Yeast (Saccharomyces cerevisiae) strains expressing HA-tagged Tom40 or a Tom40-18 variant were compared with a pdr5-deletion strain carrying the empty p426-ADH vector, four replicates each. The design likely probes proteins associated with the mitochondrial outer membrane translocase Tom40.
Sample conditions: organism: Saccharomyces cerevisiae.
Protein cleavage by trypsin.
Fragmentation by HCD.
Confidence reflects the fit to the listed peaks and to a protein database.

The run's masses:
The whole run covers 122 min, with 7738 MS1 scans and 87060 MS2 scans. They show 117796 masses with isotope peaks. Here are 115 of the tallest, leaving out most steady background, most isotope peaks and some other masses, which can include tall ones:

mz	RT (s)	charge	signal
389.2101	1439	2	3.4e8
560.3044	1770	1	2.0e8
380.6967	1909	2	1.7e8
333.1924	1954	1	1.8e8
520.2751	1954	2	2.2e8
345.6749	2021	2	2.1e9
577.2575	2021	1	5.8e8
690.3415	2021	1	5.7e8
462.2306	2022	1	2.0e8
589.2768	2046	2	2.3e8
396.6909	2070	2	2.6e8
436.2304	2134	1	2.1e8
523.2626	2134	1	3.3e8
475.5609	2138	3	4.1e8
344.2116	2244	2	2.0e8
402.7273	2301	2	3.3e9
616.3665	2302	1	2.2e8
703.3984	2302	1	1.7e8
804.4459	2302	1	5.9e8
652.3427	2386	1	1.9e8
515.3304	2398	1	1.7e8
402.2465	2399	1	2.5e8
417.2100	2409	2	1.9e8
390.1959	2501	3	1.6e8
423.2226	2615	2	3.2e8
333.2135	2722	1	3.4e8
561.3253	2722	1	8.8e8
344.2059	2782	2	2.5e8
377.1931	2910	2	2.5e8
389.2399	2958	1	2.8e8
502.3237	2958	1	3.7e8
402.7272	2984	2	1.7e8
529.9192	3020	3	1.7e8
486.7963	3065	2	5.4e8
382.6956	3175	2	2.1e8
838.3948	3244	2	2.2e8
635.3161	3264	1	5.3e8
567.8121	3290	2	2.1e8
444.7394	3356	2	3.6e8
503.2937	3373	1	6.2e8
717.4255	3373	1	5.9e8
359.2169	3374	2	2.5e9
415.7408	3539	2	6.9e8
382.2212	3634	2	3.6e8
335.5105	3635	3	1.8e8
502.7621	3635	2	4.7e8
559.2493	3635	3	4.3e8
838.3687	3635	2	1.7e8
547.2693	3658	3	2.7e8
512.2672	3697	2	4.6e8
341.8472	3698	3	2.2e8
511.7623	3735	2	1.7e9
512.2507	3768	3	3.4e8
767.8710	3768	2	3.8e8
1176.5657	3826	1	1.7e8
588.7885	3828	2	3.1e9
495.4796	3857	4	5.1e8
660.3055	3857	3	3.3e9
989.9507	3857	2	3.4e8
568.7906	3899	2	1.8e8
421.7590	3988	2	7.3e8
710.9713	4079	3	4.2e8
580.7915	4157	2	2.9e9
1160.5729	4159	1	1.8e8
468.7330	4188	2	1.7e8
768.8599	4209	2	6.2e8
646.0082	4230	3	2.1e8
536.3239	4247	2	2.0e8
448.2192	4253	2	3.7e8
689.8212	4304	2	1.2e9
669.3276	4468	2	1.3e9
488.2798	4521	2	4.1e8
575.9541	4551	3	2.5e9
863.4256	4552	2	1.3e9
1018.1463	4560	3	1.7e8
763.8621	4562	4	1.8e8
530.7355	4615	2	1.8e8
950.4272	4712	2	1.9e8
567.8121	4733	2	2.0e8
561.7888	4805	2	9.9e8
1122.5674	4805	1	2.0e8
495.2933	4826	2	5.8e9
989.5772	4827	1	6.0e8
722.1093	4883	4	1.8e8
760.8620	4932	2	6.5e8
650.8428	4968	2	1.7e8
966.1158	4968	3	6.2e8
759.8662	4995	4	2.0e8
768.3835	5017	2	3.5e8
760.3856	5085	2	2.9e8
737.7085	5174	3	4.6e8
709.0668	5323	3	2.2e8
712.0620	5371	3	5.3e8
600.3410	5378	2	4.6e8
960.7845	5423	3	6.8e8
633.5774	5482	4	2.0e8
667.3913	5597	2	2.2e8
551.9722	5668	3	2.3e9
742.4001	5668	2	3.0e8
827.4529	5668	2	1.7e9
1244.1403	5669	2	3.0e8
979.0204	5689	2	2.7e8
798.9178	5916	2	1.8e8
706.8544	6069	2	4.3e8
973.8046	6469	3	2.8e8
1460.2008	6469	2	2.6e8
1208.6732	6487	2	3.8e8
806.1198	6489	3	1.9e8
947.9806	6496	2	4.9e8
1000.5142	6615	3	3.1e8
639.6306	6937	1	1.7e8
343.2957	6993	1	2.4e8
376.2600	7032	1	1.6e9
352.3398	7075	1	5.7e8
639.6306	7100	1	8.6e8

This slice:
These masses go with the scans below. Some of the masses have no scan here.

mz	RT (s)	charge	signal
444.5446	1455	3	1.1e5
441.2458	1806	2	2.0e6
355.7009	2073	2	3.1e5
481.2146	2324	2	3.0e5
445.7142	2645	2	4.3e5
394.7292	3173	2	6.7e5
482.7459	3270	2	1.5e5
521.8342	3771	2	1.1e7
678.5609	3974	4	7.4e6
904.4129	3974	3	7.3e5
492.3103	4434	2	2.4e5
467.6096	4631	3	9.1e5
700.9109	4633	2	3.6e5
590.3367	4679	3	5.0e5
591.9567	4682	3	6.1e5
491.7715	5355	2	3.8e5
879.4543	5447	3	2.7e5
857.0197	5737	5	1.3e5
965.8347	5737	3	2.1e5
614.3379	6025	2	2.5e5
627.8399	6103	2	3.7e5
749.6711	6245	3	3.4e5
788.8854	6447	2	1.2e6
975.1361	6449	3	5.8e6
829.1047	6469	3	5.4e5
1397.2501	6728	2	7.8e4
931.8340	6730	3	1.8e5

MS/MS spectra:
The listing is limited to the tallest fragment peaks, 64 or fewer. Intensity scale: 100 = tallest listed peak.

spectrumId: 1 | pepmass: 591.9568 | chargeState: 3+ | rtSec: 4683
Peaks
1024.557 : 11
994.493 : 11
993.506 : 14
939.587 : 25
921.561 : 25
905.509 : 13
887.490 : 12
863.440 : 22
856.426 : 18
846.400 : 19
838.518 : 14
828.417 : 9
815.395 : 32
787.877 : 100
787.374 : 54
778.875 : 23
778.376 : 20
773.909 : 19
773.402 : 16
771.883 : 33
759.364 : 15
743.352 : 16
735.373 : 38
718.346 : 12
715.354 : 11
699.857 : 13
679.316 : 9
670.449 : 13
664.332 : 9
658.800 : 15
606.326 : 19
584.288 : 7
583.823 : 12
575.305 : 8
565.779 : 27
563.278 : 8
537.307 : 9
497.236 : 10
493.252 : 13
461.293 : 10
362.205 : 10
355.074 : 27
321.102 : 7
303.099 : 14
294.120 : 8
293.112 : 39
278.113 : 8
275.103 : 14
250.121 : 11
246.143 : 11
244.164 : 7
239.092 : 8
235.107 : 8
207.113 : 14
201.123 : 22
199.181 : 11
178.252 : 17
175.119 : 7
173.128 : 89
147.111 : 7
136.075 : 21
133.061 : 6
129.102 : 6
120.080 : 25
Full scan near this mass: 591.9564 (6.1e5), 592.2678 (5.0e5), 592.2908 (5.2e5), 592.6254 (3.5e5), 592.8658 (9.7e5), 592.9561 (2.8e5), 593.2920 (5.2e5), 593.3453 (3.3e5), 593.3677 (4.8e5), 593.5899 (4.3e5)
Identified fragments:
120.080  immonium F
136.075  immonium Y
173.128  a_2
175.119  y_1
201.123  b_2
497.236  y_7++
565.779  y_8++
658.800  y_10++
715.354  y_11++
778.376  y_13-H2O++
778.875  y_13-NH3++
787.374  y_13++
787.877  y_13++ 13C
856.426  y_6
Putative peptide: SLGSLADHHIEFYER
P(correct): 0.99

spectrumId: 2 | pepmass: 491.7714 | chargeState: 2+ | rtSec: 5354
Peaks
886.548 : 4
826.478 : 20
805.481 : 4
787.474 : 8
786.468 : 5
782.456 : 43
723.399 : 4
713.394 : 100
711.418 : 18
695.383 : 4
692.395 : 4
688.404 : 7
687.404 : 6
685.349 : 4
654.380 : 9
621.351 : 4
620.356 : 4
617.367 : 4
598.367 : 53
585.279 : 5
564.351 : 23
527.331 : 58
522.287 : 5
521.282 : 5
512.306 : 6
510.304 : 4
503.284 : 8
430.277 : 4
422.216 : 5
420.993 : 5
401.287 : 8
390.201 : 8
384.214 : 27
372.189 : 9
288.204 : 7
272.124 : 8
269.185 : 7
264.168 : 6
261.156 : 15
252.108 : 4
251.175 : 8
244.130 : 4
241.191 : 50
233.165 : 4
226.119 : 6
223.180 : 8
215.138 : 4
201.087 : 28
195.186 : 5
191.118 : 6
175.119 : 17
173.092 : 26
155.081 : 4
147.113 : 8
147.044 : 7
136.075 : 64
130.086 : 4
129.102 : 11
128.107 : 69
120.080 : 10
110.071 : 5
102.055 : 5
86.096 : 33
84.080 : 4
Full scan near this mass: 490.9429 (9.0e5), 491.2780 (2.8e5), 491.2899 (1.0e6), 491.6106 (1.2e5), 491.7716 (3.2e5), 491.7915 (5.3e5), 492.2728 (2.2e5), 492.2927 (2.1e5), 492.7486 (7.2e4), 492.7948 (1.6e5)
Identified fragments:
86.096  immonium L/I
102.055  immonium E
120.080  immonium F
136.075  immonium Y
173.092  a_2
175.119  y_1
201.087  b_2
244.130  a_3
272.124  b_3
288.204  y_2
401.287  y_3
564.351  y_4
711.418  y_5
782.456  y_6
Putative peptide: AEAFYILR
P(correct): 0.99

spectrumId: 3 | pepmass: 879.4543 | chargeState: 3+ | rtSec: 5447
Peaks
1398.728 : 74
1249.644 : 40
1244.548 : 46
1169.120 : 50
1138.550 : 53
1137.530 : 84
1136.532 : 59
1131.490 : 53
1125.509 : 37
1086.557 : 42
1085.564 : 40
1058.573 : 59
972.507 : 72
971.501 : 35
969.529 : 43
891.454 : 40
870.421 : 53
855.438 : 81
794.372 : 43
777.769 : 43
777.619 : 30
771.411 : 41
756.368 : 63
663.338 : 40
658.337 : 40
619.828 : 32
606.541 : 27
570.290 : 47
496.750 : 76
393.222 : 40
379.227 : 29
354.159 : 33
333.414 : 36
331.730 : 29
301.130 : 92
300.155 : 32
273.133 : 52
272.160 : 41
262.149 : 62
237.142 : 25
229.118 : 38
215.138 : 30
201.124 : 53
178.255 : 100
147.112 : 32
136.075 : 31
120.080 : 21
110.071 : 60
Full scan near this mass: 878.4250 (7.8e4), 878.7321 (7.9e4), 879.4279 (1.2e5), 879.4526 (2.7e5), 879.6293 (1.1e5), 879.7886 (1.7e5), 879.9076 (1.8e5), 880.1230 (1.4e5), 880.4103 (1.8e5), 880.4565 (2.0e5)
Identified fragments:
110.071  immonium H
120.080  immonium F
136.075  immonium Y
147.112  y_1
272.160  y_5-H2O++
273.133  a_2
301.130  b_2
354.159  b_3-H2O
496.750  b_9++
570.290  b_10++
619.828  b_11++
663.338  b_12++
756.368  b_7
855.438  b_8
891.454  y_16++
969.529  y_9
1138.550  b_21++
1398.728  y_13
Putative peptide: HYAGVLDVHFVSNIDGTHIAETLK
P(correct): 0.90

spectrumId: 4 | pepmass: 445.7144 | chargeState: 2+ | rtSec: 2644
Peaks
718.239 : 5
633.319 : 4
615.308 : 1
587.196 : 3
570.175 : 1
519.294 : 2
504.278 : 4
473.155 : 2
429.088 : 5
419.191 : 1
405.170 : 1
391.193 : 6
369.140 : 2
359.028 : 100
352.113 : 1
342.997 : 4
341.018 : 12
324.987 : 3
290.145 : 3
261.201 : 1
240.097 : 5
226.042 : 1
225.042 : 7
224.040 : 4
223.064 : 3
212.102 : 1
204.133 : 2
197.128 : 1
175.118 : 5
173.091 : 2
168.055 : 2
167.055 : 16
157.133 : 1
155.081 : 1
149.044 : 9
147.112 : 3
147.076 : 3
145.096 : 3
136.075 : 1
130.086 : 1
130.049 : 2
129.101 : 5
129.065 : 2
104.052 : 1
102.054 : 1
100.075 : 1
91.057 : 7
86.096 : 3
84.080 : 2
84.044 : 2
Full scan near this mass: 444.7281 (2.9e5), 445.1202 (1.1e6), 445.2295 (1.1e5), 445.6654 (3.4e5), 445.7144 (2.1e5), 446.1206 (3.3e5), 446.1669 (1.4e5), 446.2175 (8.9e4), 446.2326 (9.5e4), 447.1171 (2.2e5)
Identified fragments:
84.044  immonium E-H2O
86.096  immonium L/I
102.054  a_1
175.118  y_1
240.097  b_2-H2O
290.145  y_2
369.140  b_3-H2O
391.193  y_3
504.278  y_4
615.308  y_5-H2O
633.319  y_5
Putative peptide: EQELTDR
P(correct): 0.90

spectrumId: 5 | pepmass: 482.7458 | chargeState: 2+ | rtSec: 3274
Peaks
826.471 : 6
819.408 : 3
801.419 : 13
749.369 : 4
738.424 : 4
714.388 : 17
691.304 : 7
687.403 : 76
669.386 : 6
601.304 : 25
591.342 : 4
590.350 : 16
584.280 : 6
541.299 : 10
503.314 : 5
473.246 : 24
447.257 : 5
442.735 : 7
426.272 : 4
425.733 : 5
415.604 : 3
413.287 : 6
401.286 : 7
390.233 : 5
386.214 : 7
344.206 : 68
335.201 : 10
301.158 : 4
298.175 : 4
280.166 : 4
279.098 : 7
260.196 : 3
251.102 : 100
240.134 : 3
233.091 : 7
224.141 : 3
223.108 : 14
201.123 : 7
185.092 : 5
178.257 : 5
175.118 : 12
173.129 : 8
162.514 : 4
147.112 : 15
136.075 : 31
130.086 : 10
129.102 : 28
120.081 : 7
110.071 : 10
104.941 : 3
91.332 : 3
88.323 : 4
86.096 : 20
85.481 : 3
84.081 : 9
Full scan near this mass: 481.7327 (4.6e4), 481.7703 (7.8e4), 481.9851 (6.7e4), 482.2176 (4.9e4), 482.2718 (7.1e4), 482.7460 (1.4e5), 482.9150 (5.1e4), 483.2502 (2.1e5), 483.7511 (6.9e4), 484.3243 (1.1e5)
Identified fragments:
86.096  immonium L/I
136.075  immonium Y
173.129  int(SI-CO)
175.118  y_1
201.123  int(SI)
223.108  a_2
233.091  b_2-H2O
251.102  b_2
301.158  y_6++
386.214  y_4
473.246  y_5
584.280  y_6-NH3
601.304  y_6
714.388  y_7
801.419  y_8
Putative peptide: YSIQSGGPR
P(correct): 0.99

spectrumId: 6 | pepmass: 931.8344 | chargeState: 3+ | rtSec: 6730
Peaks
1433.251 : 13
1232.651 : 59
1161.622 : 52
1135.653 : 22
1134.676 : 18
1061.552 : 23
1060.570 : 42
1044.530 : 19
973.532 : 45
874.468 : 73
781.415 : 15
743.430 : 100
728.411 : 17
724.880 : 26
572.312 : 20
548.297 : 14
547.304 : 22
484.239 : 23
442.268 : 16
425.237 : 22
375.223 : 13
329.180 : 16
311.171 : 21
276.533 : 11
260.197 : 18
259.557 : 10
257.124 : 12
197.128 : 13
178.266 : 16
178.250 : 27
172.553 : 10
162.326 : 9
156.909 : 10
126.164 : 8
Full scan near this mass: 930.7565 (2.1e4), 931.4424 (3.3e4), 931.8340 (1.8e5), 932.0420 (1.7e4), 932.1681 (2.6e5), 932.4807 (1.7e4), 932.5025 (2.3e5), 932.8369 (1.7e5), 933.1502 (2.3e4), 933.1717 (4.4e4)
Identified fragments:
197.128  int(PV)
257.124  int(QQ)
260.197  y_2
311.171  b_3-H2O
329.180  b_3
375.223  y_3
425.237  b_4-NH3
442.268  b_4
484.239  int(PVTAD)
547.304  y_5
572.312  b_5-NH3
743.430  y_7
874.468  y_8
973.532  y_9
1060.570  y_10
1061.552  b_9-H2O
1161.622  y_11
1232.651  y_12
Putative peptide: QTVLFFQNTLQQIATSVMPVTADLK
P(correct): 0.90

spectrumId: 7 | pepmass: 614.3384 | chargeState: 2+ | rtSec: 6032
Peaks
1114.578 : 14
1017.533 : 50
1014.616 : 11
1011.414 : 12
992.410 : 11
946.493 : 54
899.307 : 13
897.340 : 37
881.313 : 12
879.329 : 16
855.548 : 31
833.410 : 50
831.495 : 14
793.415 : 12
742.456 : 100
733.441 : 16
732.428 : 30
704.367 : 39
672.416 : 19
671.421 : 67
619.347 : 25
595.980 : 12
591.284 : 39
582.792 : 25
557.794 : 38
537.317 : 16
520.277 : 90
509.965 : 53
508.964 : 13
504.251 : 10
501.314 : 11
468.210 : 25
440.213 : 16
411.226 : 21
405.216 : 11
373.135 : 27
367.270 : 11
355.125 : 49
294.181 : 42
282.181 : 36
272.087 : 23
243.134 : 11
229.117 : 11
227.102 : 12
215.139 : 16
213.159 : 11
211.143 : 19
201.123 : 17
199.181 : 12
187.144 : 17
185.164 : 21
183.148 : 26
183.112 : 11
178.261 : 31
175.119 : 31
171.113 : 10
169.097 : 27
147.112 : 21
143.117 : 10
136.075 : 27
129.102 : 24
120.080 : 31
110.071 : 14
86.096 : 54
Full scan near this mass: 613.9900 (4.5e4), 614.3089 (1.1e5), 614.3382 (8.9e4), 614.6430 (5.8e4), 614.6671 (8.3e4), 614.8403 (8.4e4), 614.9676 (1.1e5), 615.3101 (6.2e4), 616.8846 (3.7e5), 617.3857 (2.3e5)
Identified fragments:
86.096  immonium L/I
175.119  y_1
183.148  a_2
211.143  b_2
282.181  b_3
411.226  int(PALE)
504.251  y_4
557.794  y_10++
591.284  y_5
704.367  y_6
833.410  y_7
946.493  y_8
1017.533  y_9
1114.578  y_10
Putative peptide: LPALEISNQSR
P(correct): 0.99

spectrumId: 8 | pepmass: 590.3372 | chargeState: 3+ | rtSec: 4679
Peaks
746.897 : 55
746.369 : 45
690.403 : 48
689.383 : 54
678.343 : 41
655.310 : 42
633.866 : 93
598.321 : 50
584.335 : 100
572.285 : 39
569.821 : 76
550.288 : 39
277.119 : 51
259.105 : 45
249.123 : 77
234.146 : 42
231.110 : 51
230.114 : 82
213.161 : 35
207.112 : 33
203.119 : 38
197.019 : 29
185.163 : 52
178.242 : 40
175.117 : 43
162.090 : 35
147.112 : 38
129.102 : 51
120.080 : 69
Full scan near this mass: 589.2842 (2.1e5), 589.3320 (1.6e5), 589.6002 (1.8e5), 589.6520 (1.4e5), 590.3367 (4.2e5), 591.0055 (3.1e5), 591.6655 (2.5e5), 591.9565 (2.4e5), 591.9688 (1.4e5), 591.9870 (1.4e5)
Identified fragments:
120.080  immonium F
129.102  y_1-H2O
147.112  y_1
234.146  y_2
249.123  a_2
259.105  b_2-H2O
277.119  b_2
550.288  y_6
569.821  y_11++
584.335  parent-H2O+++
633.866  y_12++
678.343  y_7
690.403  y_13++
Putative peptide: EFLIKPLHLQGSTASK
P(correct): 0.99

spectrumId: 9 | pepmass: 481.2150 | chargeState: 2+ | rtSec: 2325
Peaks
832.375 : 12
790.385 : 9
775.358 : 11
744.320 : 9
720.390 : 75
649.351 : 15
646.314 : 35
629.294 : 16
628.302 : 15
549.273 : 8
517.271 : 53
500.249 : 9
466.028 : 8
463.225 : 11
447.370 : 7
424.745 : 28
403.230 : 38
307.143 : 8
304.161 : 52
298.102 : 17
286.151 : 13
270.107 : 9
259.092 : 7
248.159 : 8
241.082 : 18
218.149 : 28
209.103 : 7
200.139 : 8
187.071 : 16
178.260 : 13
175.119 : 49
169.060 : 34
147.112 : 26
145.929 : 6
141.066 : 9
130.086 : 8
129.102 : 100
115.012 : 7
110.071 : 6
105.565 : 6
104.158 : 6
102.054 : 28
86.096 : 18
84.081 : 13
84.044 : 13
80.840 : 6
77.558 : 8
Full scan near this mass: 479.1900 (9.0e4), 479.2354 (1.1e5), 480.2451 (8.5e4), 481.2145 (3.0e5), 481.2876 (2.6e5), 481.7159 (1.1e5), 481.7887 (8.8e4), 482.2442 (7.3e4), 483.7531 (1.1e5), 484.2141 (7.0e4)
Identified fragments:
84.044  immonium E-H2O
102.054  a_1
169.060  b_2-H2O
175.119  y_1
187.071  b_2
241.082  int(EE-H2O)
259.092  int(EE)
286.151  y_2-H2O
298.102  b_3-H2O
304.161  y_2
403.230  y_3
500.249  y_4-NH3
517.271  y_4
628.302  y_5-H2O
629.294  y_5-NH3
646.314  y_5
775.358  y_6
832.375  y_7
Putative peptide: EGEENVER
P(correct): 0.99

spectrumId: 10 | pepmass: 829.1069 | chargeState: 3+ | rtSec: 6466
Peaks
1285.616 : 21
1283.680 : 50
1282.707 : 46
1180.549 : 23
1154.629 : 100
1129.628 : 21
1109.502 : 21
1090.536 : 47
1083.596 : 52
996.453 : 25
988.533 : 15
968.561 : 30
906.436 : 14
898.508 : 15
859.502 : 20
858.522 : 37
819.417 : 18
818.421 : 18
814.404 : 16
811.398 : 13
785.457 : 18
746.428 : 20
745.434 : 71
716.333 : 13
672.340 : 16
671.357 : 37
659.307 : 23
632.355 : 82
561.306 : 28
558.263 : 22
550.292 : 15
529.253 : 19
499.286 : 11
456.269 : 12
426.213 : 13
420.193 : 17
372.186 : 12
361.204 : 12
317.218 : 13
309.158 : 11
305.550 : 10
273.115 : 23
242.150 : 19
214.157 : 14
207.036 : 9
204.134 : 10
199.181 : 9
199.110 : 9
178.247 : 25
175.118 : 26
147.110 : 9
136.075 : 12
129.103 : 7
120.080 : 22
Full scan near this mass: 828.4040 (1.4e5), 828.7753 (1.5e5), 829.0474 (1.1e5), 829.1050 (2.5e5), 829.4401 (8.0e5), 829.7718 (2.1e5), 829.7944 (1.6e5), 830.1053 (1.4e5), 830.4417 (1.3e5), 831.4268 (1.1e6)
Identified fragments:
120.080  b_2-H2O++
175.118  y_1
214.157  int(QL-CO)
242.150  int(QL)
361.204  y_2
372.186  b_3
456.269  y_8-H2O++
558.263  b_4
561.306  y_4
632.355  y_5
671.357  b_5
745.434  y_6
814.404  b_15++
818.421  b_6
819.417  b_6 13C
858.522  y_7
968.561  y_9-H2O
1083.596  y_10
1090.536  b_9
1154.629  y_11
1282.707  y_12
Putative peptide: KQDWIFSGQLQAN[-17.0265]GALIASLWR
P(correct): 0.70

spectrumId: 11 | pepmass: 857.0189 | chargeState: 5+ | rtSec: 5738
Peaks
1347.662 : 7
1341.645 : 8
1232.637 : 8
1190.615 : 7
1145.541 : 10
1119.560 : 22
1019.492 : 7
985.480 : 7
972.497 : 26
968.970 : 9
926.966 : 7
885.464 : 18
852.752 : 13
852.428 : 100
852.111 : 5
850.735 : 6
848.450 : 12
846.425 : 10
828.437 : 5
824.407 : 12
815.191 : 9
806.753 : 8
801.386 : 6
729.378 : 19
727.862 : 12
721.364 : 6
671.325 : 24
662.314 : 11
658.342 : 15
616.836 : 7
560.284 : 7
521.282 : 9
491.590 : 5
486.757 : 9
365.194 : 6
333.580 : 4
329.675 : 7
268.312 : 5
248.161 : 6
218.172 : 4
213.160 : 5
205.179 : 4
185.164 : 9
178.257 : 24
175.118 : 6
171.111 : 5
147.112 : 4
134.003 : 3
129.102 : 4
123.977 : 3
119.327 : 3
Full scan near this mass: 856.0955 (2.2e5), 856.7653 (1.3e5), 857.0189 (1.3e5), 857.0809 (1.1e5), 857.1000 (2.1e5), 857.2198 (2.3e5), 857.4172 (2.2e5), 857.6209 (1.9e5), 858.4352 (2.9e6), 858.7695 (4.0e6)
Identified fragments: nothing assigned
Putative peptide: no reliable match

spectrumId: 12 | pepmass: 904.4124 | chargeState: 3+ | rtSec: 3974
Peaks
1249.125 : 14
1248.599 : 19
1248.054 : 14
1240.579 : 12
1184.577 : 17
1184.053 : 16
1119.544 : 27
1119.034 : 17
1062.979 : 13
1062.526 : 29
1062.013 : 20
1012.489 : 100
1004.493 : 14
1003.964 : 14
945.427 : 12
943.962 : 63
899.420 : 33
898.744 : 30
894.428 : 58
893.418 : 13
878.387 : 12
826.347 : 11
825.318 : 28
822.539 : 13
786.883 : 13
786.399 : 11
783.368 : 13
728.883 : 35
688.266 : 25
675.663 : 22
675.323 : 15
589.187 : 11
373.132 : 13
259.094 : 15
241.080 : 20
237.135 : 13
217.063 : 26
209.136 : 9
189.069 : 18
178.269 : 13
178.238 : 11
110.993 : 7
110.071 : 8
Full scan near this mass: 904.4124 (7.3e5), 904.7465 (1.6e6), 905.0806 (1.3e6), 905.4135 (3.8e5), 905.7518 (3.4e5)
Identified fragments:
110.071  immonium H
189.069  a_1
217.063  b_1
237.135  int(VH)
241.080  int(EE-H2O)
259.094  int(EE)
373.132  int(EEN)
589.187  b_4
688.266  b_5
728.883  y_14++
786.399  y_15++
825.318  b_6
894.428  y_17++
898.744  parent-NH3+++
943.962  y_18++
1003.964  y_19-NH3++
1012.489  y_19++
1062.013  y_20++
1119.034  y_21++
1119.544  y_21++ 13C
Putative peptide: [+42.0106]-C[+71.0371]EENVHVSEDVAGSHGSFTNARPR
P(correct): 0.90

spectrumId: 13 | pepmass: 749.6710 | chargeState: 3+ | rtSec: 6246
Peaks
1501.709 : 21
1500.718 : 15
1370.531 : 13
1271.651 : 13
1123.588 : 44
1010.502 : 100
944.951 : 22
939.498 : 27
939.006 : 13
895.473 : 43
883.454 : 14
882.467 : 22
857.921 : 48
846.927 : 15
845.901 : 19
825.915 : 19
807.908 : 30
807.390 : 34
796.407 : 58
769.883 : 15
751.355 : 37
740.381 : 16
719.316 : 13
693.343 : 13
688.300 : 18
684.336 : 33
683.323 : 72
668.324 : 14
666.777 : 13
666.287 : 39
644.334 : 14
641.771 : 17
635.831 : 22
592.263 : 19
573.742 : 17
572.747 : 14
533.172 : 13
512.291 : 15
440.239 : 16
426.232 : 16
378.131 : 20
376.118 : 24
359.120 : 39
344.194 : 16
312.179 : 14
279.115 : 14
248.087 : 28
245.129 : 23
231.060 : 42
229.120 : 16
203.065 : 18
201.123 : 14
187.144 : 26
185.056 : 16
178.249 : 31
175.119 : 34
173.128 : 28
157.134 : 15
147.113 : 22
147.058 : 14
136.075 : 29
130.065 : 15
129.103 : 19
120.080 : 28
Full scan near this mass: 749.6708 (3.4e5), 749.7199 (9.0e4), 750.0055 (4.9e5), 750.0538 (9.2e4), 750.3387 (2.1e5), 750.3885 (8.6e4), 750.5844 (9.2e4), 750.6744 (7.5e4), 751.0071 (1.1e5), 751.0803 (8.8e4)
Identified fragments:
120.080  immonium F
175.119  y_1
201.123  int(ID-CO)
203.065  a_2
229.120  int(ID)
231.060  b_2
312.179  y_2
359.120  b_3
378.131  int(DDF)
440.239  y_3
533.172  b_4
635.831  y_10++
666.287  y_5-NH3
683.323  y_5
684.336  y_11-H2O++
693.343  y_11++
796.407  y_6
807.390  y_13++
857.921  y_14++
895.473  y_7
944.951  y_15++
1010.502  y_8
1123.588  y_9
1500.718  y_12
1501.709  y_12 13C
Putative peptide: DDQC[+71.0371]TIDDFIDVINEQHR
P(correct): 0.90

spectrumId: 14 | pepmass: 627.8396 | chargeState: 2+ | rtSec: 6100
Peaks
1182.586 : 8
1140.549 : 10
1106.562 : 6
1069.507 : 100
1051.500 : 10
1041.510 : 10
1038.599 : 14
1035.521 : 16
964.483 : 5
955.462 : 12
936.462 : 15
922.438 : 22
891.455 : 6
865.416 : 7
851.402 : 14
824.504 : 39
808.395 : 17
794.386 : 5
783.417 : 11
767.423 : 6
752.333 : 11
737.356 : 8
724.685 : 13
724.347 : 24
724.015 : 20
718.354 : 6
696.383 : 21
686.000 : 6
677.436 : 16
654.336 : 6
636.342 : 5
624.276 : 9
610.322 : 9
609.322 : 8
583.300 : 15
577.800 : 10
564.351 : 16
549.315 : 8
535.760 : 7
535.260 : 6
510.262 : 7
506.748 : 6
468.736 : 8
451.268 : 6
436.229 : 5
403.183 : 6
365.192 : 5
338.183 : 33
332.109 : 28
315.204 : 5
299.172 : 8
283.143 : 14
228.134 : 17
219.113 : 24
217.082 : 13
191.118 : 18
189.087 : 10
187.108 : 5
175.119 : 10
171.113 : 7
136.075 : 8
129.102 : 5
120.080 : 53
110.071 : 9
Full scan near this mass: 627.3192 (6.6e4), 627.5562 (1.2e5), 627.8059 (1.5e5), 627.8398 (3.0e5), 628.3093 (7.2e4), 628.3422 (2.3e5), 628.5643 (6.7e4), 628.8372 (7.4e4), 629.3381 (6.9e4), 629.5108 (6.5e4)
Identified fragments:
120.080  immonium F
136.075  immonium Y
175.119  y_1
189.087  a_2
217.082  b_2
332.109  b_3
338.183  y_2
451.268  y_3
564.351  y_4
677.436  y_5
824.504  y_6
1038.599  y_8
Putative peptide: SEDVFIIIYR
P(correct): 0.99

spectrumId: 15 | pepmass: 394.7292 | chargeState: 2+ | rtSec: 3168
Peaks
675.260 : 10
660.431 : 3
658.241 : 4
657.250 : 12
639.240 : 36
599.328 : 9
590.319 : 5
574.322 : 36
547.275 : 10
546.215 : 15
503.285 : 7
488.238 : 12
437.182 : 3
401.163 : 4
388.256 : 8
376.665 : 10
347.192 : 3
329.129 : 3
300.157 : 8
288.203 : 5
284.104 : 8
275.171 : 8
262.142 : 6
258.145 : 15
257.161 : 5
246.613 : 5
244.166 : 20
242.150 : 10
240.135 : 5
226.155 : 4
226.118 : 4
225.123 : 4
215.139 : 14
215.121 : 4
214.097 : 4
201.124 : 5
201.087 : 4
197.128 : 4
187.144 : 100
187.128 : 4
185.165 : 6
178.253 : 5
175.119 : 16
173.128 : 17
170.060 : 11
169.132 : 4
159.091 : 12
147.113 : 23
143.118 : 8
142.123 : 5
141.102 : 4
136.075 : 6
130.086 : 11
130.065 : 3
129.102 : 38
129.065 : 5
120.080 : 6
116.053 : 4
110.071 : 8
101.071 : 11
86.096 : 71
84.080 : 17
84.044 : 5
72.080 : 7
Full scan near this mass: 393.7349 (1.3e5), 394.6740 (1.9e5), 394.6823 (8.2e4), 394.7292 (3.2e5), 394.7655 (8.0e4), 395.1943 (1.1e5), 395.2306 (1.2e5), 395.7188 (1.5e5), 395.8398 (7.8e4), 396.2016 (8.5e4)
Identified fragments:
84.044  immonium Q-NH3
84.080  immonium K-NH3
86.096  immonium L/I
101.071  immonium Q
129.102  y_1-H2O
130.086  y_1-NH3
147.113  y_1
187.144  a_2
197.128  b_2-H2O
215.139  b_2
242.150  int(IQ)
257.161  y_2-H2O
258.145  y_2-NH3
275.171  y_2
300.157  int(IAD)
388.256  y_3
503.285  y_4
574.322  y_5
Putative peptide: TIADIQK
P(correct): 0.99

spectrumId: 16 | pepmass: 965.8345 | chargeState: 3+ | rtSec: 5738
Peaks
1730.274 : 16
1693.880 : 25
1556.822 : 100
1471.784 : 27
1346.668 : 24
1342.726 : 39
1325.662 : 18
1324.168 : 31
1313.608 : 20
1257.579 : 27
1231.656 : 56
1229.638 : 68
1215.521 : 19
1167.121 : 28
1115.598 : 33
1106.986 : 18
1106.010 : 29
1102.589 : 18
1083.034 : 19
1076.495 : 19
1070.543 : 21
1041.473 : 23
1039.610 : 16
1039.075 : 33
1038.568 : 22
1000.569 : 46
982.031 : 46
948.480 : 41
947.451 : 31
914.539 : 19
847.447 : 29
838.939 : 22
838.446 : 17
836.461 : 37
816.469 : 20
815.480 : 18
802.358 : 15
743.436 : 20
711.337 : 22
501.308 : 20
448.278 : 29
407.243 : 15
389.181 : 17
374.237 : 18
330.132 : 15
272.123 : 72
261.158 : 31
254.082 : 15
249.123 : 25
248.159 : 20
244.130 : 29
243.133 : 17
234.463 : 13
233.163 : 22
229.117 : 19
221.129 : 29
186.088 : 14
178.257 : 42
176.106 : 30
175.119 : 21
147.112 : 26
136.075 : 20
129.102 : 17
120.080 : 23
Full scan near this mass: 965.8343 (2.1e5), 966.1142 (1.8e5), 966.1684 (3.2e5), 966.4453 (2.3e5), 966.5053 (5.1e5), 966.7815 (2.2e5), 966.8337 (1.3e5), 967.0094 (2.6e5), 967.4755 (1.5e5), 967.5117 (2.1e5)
Identified fragments:
120.080  immonium F
175.119  y_1
221.129  a_2
249.123  b_2
501.308  y_4
815.480  y_7
838.446  y_15-H2O++
838.939  y_15-NH3++
847.447  y_15++
914.539  y_8
982.031  y_18++
1038.568  y_19++
1039.075  y_19++ 13C
1102.589  y_20++
1167.121  y_21++
1231.656  y_11
1324.168  y_24++
1346.668  y_12
1556.822  y_14
1693.880  y_15
Putative peptide: FTGQEEQIGIVHPLDSTEVSNLVQVR
P(correct): 0.99

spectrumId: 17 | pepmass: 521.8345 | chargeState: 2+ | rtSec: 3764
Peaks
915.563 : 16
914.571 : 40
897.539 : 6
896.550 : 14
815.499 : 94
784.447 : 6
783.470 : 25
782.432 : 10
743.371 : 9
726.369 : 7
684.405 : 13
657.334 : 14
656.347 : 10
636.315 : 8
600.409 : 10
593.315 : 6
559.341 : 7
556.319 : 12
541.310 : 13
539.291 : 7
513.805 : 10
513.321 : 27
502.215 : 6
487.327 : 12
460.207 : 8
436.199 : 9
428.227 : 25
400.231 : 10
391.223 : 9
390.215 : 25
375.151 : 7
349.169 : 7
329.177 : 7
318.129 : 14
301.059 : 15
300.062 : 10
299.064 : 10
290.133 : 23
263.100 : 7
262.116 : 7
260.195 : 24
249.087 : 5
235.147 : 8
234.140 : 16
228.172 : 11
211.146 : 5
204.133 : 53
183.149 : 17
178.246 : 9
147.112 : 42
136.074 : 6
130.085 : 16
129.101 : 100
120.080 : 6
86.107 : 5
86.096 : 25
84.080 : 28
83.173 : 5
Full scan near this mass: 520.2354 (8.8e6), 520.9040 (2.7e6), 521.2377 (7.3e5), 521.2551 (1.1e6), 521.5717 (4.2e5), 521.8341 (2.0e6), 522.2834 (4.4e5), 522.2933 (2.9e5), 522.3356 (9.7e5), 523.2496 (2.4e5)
Identified fragments:
84.080  immonium K-NH3
86.096  immonium L/I
129.101  y_1-H2O
130.085  y_1-NH3
147.112  y_1
211.146  b_2-NH3
228.172  b_2
260.195  y_2
487.327  y_5
513.321  parent-NH3++
600.409  y_6
684.405  b_7
783.470  b_8
815.499  y_8
896.550  b_9
897.539  y_9-NH3
914.571  y_9
Putative peptide: KVSQIAGVLK
P(correct): 0.99

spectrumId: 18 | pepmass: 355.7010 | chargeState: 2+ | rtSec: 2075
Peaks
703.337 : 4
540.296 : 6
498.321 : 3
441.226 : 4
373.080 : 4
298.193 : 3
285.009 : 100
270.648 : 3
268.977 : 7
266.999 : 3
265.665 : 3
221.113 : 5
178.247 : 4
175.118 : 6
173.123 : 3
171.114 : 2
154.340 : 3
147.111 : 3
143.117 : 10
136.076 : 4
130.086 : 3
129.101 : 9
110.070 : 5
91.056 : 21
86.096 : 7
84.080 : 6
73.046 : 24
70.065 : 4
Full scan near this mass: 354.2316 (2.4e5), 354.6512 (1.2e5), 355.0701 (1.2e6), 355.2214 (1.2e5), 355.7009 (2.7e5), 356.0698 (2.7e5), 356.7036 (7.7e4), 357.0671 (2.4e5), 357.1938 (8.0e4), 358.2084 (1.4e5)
Identified fragments: nothing assigned
Putative peptide: no reliable match

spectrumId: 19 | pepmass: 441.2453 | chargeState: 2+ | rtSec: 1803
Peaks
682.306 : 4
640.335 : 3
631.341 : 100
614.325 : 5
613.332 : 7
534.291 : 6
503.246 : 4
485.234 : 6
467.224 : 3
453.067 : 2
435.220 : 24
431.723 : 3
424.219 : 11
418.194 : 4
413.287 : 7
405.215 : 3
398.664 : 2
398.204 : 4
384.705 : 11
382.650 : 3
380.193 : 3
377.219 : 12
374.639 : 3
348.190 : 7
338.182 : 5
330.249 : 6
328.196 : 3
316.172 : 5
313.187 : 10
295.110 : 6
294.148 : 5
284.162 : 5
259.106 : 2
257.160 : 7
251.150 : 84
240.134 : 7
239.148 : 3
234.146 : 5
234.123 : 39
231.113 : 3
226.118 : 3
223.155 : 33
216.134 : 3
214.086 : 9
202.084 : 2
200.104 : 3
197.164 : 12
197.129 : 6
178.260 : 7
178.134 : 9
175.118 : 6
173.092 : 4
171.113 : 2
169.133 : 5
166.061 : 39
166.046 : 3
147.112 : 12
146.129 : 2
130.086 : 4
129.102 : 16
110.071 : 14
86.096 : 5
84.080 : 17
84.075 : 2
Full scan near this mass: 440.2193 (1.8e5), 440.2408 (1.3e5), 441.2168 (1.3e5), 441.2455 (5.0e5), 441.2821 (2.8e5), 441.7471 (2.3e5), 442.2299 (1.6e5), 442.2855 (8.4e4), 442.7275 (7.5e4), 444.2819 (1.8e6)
Identified fragments:
84.080  immonium K-NH3
86.096  immonium L/I
110.071  immonium H
129.102  y_1-H2O
130.086  y_1-NH3
147.112  y_1
169.133  int(PV-CO)
197.129  int(PV)
202.084  int(SN)
216.134  y_2-H2O
223.155  a_2
234.146  y_2
251.150  b_2
284.162  int(PVS)
316.172  y_6++
348.190  y_3
384.705  y_7++
398.204  int(PVSN)
418.194  y_4-NH3
435.220  y_4
485.234  int(PVSNS)
534.291  y_5
613.332  y_6-H2O
614.325  y_6-NH3
631.341  y_6
Putative peptide: LHPVSNSK
P(correct): 0.99

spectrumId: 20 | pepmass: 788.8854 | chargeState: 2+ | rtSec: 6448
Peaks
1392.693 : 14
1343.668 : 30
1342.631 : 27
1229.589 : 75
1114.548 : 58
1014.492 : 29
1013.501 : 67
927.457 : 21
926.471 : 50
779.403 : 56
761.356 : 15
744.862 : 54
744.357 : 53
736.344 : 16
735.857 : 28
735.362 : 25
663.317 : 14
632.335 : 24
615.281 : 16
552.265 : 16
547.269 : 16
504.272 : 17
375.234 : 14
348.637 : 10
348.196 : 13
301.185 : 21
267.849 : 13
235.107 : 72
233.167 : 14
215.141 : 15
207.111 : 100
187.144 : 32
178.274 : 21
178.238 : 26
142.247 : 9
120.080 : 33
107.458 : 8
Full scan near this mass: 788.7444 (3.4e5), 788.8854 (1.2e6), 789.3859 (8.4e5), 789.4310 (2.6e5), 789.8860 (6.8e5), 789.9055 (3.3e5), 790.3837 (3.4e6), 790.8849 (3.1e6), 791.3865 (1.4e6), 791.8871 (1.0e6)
Identified fragments:
120.080  immonium F
207.111  a_2
235.107  b_2
375.234  y_3
504.272  y_4
632.335  y_5
663.317  y_11-NH3++
779.403  y_6
926.471  y_7
1013.501  y_8
1114.548  y_9
Putative peptide: SFLDTSFFQELSR
P(correct): 0.99

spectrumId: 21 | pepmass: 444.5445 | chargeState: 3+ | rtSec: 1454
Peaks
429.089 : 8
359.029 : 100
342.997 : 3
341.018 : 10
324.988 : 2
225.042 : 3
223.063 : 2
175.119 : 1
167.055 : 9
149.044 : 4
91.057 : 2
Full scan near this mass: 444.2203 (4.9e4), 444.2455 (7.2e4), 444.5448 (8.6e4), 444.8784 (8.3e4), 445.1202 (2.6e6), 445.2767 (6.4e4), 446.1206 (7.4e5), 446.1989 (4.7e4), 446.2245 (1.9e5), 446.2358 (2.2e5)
Identified fragments: nothing assigned
Putative peptide: HHSSTSTTSSTAK
P(correct): 0.60

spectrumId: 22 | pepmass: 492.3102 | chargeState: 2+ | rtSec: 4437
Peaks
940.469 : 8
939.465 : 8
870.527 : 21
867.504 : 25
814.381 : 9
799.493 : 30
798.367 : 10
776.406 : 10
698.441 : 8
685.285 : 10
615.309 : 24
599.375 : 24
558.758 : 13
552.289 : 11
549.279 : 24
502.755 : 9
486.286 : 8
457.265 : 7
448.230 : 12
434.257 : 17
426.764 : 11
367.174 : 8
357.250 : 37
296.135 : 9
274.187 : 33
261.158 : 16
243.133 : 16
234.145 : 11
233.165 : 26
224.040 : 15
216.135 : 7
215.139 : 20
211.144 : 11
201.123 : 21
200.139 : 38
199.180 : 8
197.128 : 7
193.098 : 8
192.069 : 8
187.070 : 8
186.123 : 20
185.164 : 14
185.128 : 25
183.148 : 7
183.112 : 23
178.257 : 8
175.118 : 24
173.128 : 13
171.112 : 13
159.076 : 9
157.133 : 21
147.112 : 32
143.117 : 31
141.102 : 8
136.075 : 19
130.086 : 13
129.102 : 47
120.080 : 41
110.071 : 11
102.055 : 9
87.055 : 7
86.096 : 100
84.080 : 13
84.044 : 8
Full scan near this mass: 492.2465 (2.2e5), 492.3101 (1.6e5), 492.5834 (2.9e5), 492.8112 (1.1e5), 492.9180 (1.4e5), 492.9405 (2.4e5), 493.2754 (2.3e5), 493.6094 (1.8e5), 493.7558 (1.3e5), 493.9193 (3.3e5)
Identified fragments:
84.044  immonium E-H2O
84.080  immonium K-NH3
86.096  immonium L/I
102.055  immonium E
129.102  y_1-H2O
130.086  y_1-NH3
147.112  y_1
157.133  a_2
185.128  b_2
357.250  y_3
426.764  y_8-H2O++
486.286  y_4
599.375  y_5
698.441  y_6
799.493  y_7
870.527  y_8
Putative peptide: IATVIEPIK
P(correct): 0.99

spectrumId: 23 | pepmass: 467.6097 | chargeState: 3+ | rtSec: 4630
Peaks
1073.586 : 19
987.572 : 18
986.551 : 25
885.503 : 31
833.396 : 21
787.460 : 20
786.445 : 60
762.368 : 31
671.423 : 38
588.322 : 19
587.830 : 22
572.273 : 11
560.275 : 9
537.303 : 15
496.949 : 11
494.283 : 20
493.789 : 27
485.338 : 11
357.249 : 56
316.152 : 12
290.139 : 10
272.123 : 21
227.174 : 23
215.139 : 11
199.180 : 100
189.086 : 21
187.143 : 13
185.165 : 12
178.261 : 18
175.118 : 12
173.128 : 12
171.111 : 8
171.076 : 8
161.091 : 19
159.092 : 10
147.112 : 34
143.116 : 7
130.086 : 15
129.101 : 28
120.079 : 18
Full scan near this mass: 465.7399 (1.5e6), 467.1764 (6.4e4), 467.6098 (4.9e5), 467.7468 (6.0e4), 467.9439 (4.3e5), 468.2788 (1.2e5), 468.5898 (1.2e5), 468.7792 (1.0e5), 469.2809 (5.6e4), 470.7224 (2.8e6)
Identified fragments:
129.101  y_1-H2O
130.086  y_1-NH3
147.112  y_1
159.092  immonium W
161.091  int(TS-CO)
171.076  int(TS-H2O)
187.143  int(IT-CO)
189.086  int(TS)
199.180  a_2
215.139  int(IT)
227.174  b_2
357.249  y_3
485.338  y_4
493.789  y_8++
537.303  y_9++
587.830  y_10++
671.423  y_5
786.445  y_6
885.503  y_7
986.551  y_8
1073.586  y_9
Putative peptide: IITSTVDWKPIK
P(correct): 0.99

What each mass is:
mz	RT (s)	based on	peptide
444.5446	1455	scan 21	HHSSTSTTSSTAK (uncertain)
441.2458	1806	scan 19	LHPVSNSK
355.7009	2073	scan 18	unknown
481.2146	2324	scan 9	EGEENVER
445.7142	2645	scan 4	EQELTDR
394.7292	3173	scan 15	TIADIQK
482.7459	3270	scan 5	YSIQSGGPR
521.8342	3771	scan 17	KVSQIAGVLK
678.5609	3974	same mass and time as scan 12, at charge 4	[+42.0106]-C[+71.0371]EENVHVSEDVAGSHGSFTNARPR
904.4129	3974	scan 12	[+42.0106]-C[+71.0371]EENVHVSEDVAGSHGSFTNARPR
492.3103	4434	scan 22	IATVIEPIK
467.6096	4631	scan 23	IITSTVDWKPIK
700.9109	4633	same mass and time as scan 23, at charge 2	IITSTVDWKPIK
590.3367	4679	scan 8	EFLIKPLHLQGSTASK
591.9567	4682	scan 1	SLGSLADHHIEFYER
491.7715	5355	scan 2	AEAFYILR
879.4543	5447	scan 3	HYAGVLDVHFVSNIDGTHIAETLK
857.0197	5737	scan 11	unknown
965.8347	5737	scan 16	FTGQEEQIGIVHPLDSTEVSNLVQVR
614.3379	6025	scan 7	LPALEISNQSR
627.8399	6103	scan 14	SEDVFIIIYR
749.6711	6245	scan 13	DDQC[+71.0371]TIDDFIDVINEQHR
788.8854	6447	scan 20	SFLDTSFFQELSR
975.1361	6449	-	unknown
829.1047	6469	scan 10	KQDWIFSGQLQAN[-17.0265]GALIASLWR (uncertain)
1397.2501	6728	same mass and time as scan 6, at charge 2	QTVLFFQNTLQQIATSVMPVTADLK
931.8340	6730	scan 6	QTVLFFQNTLQQIATSVMPVTADLK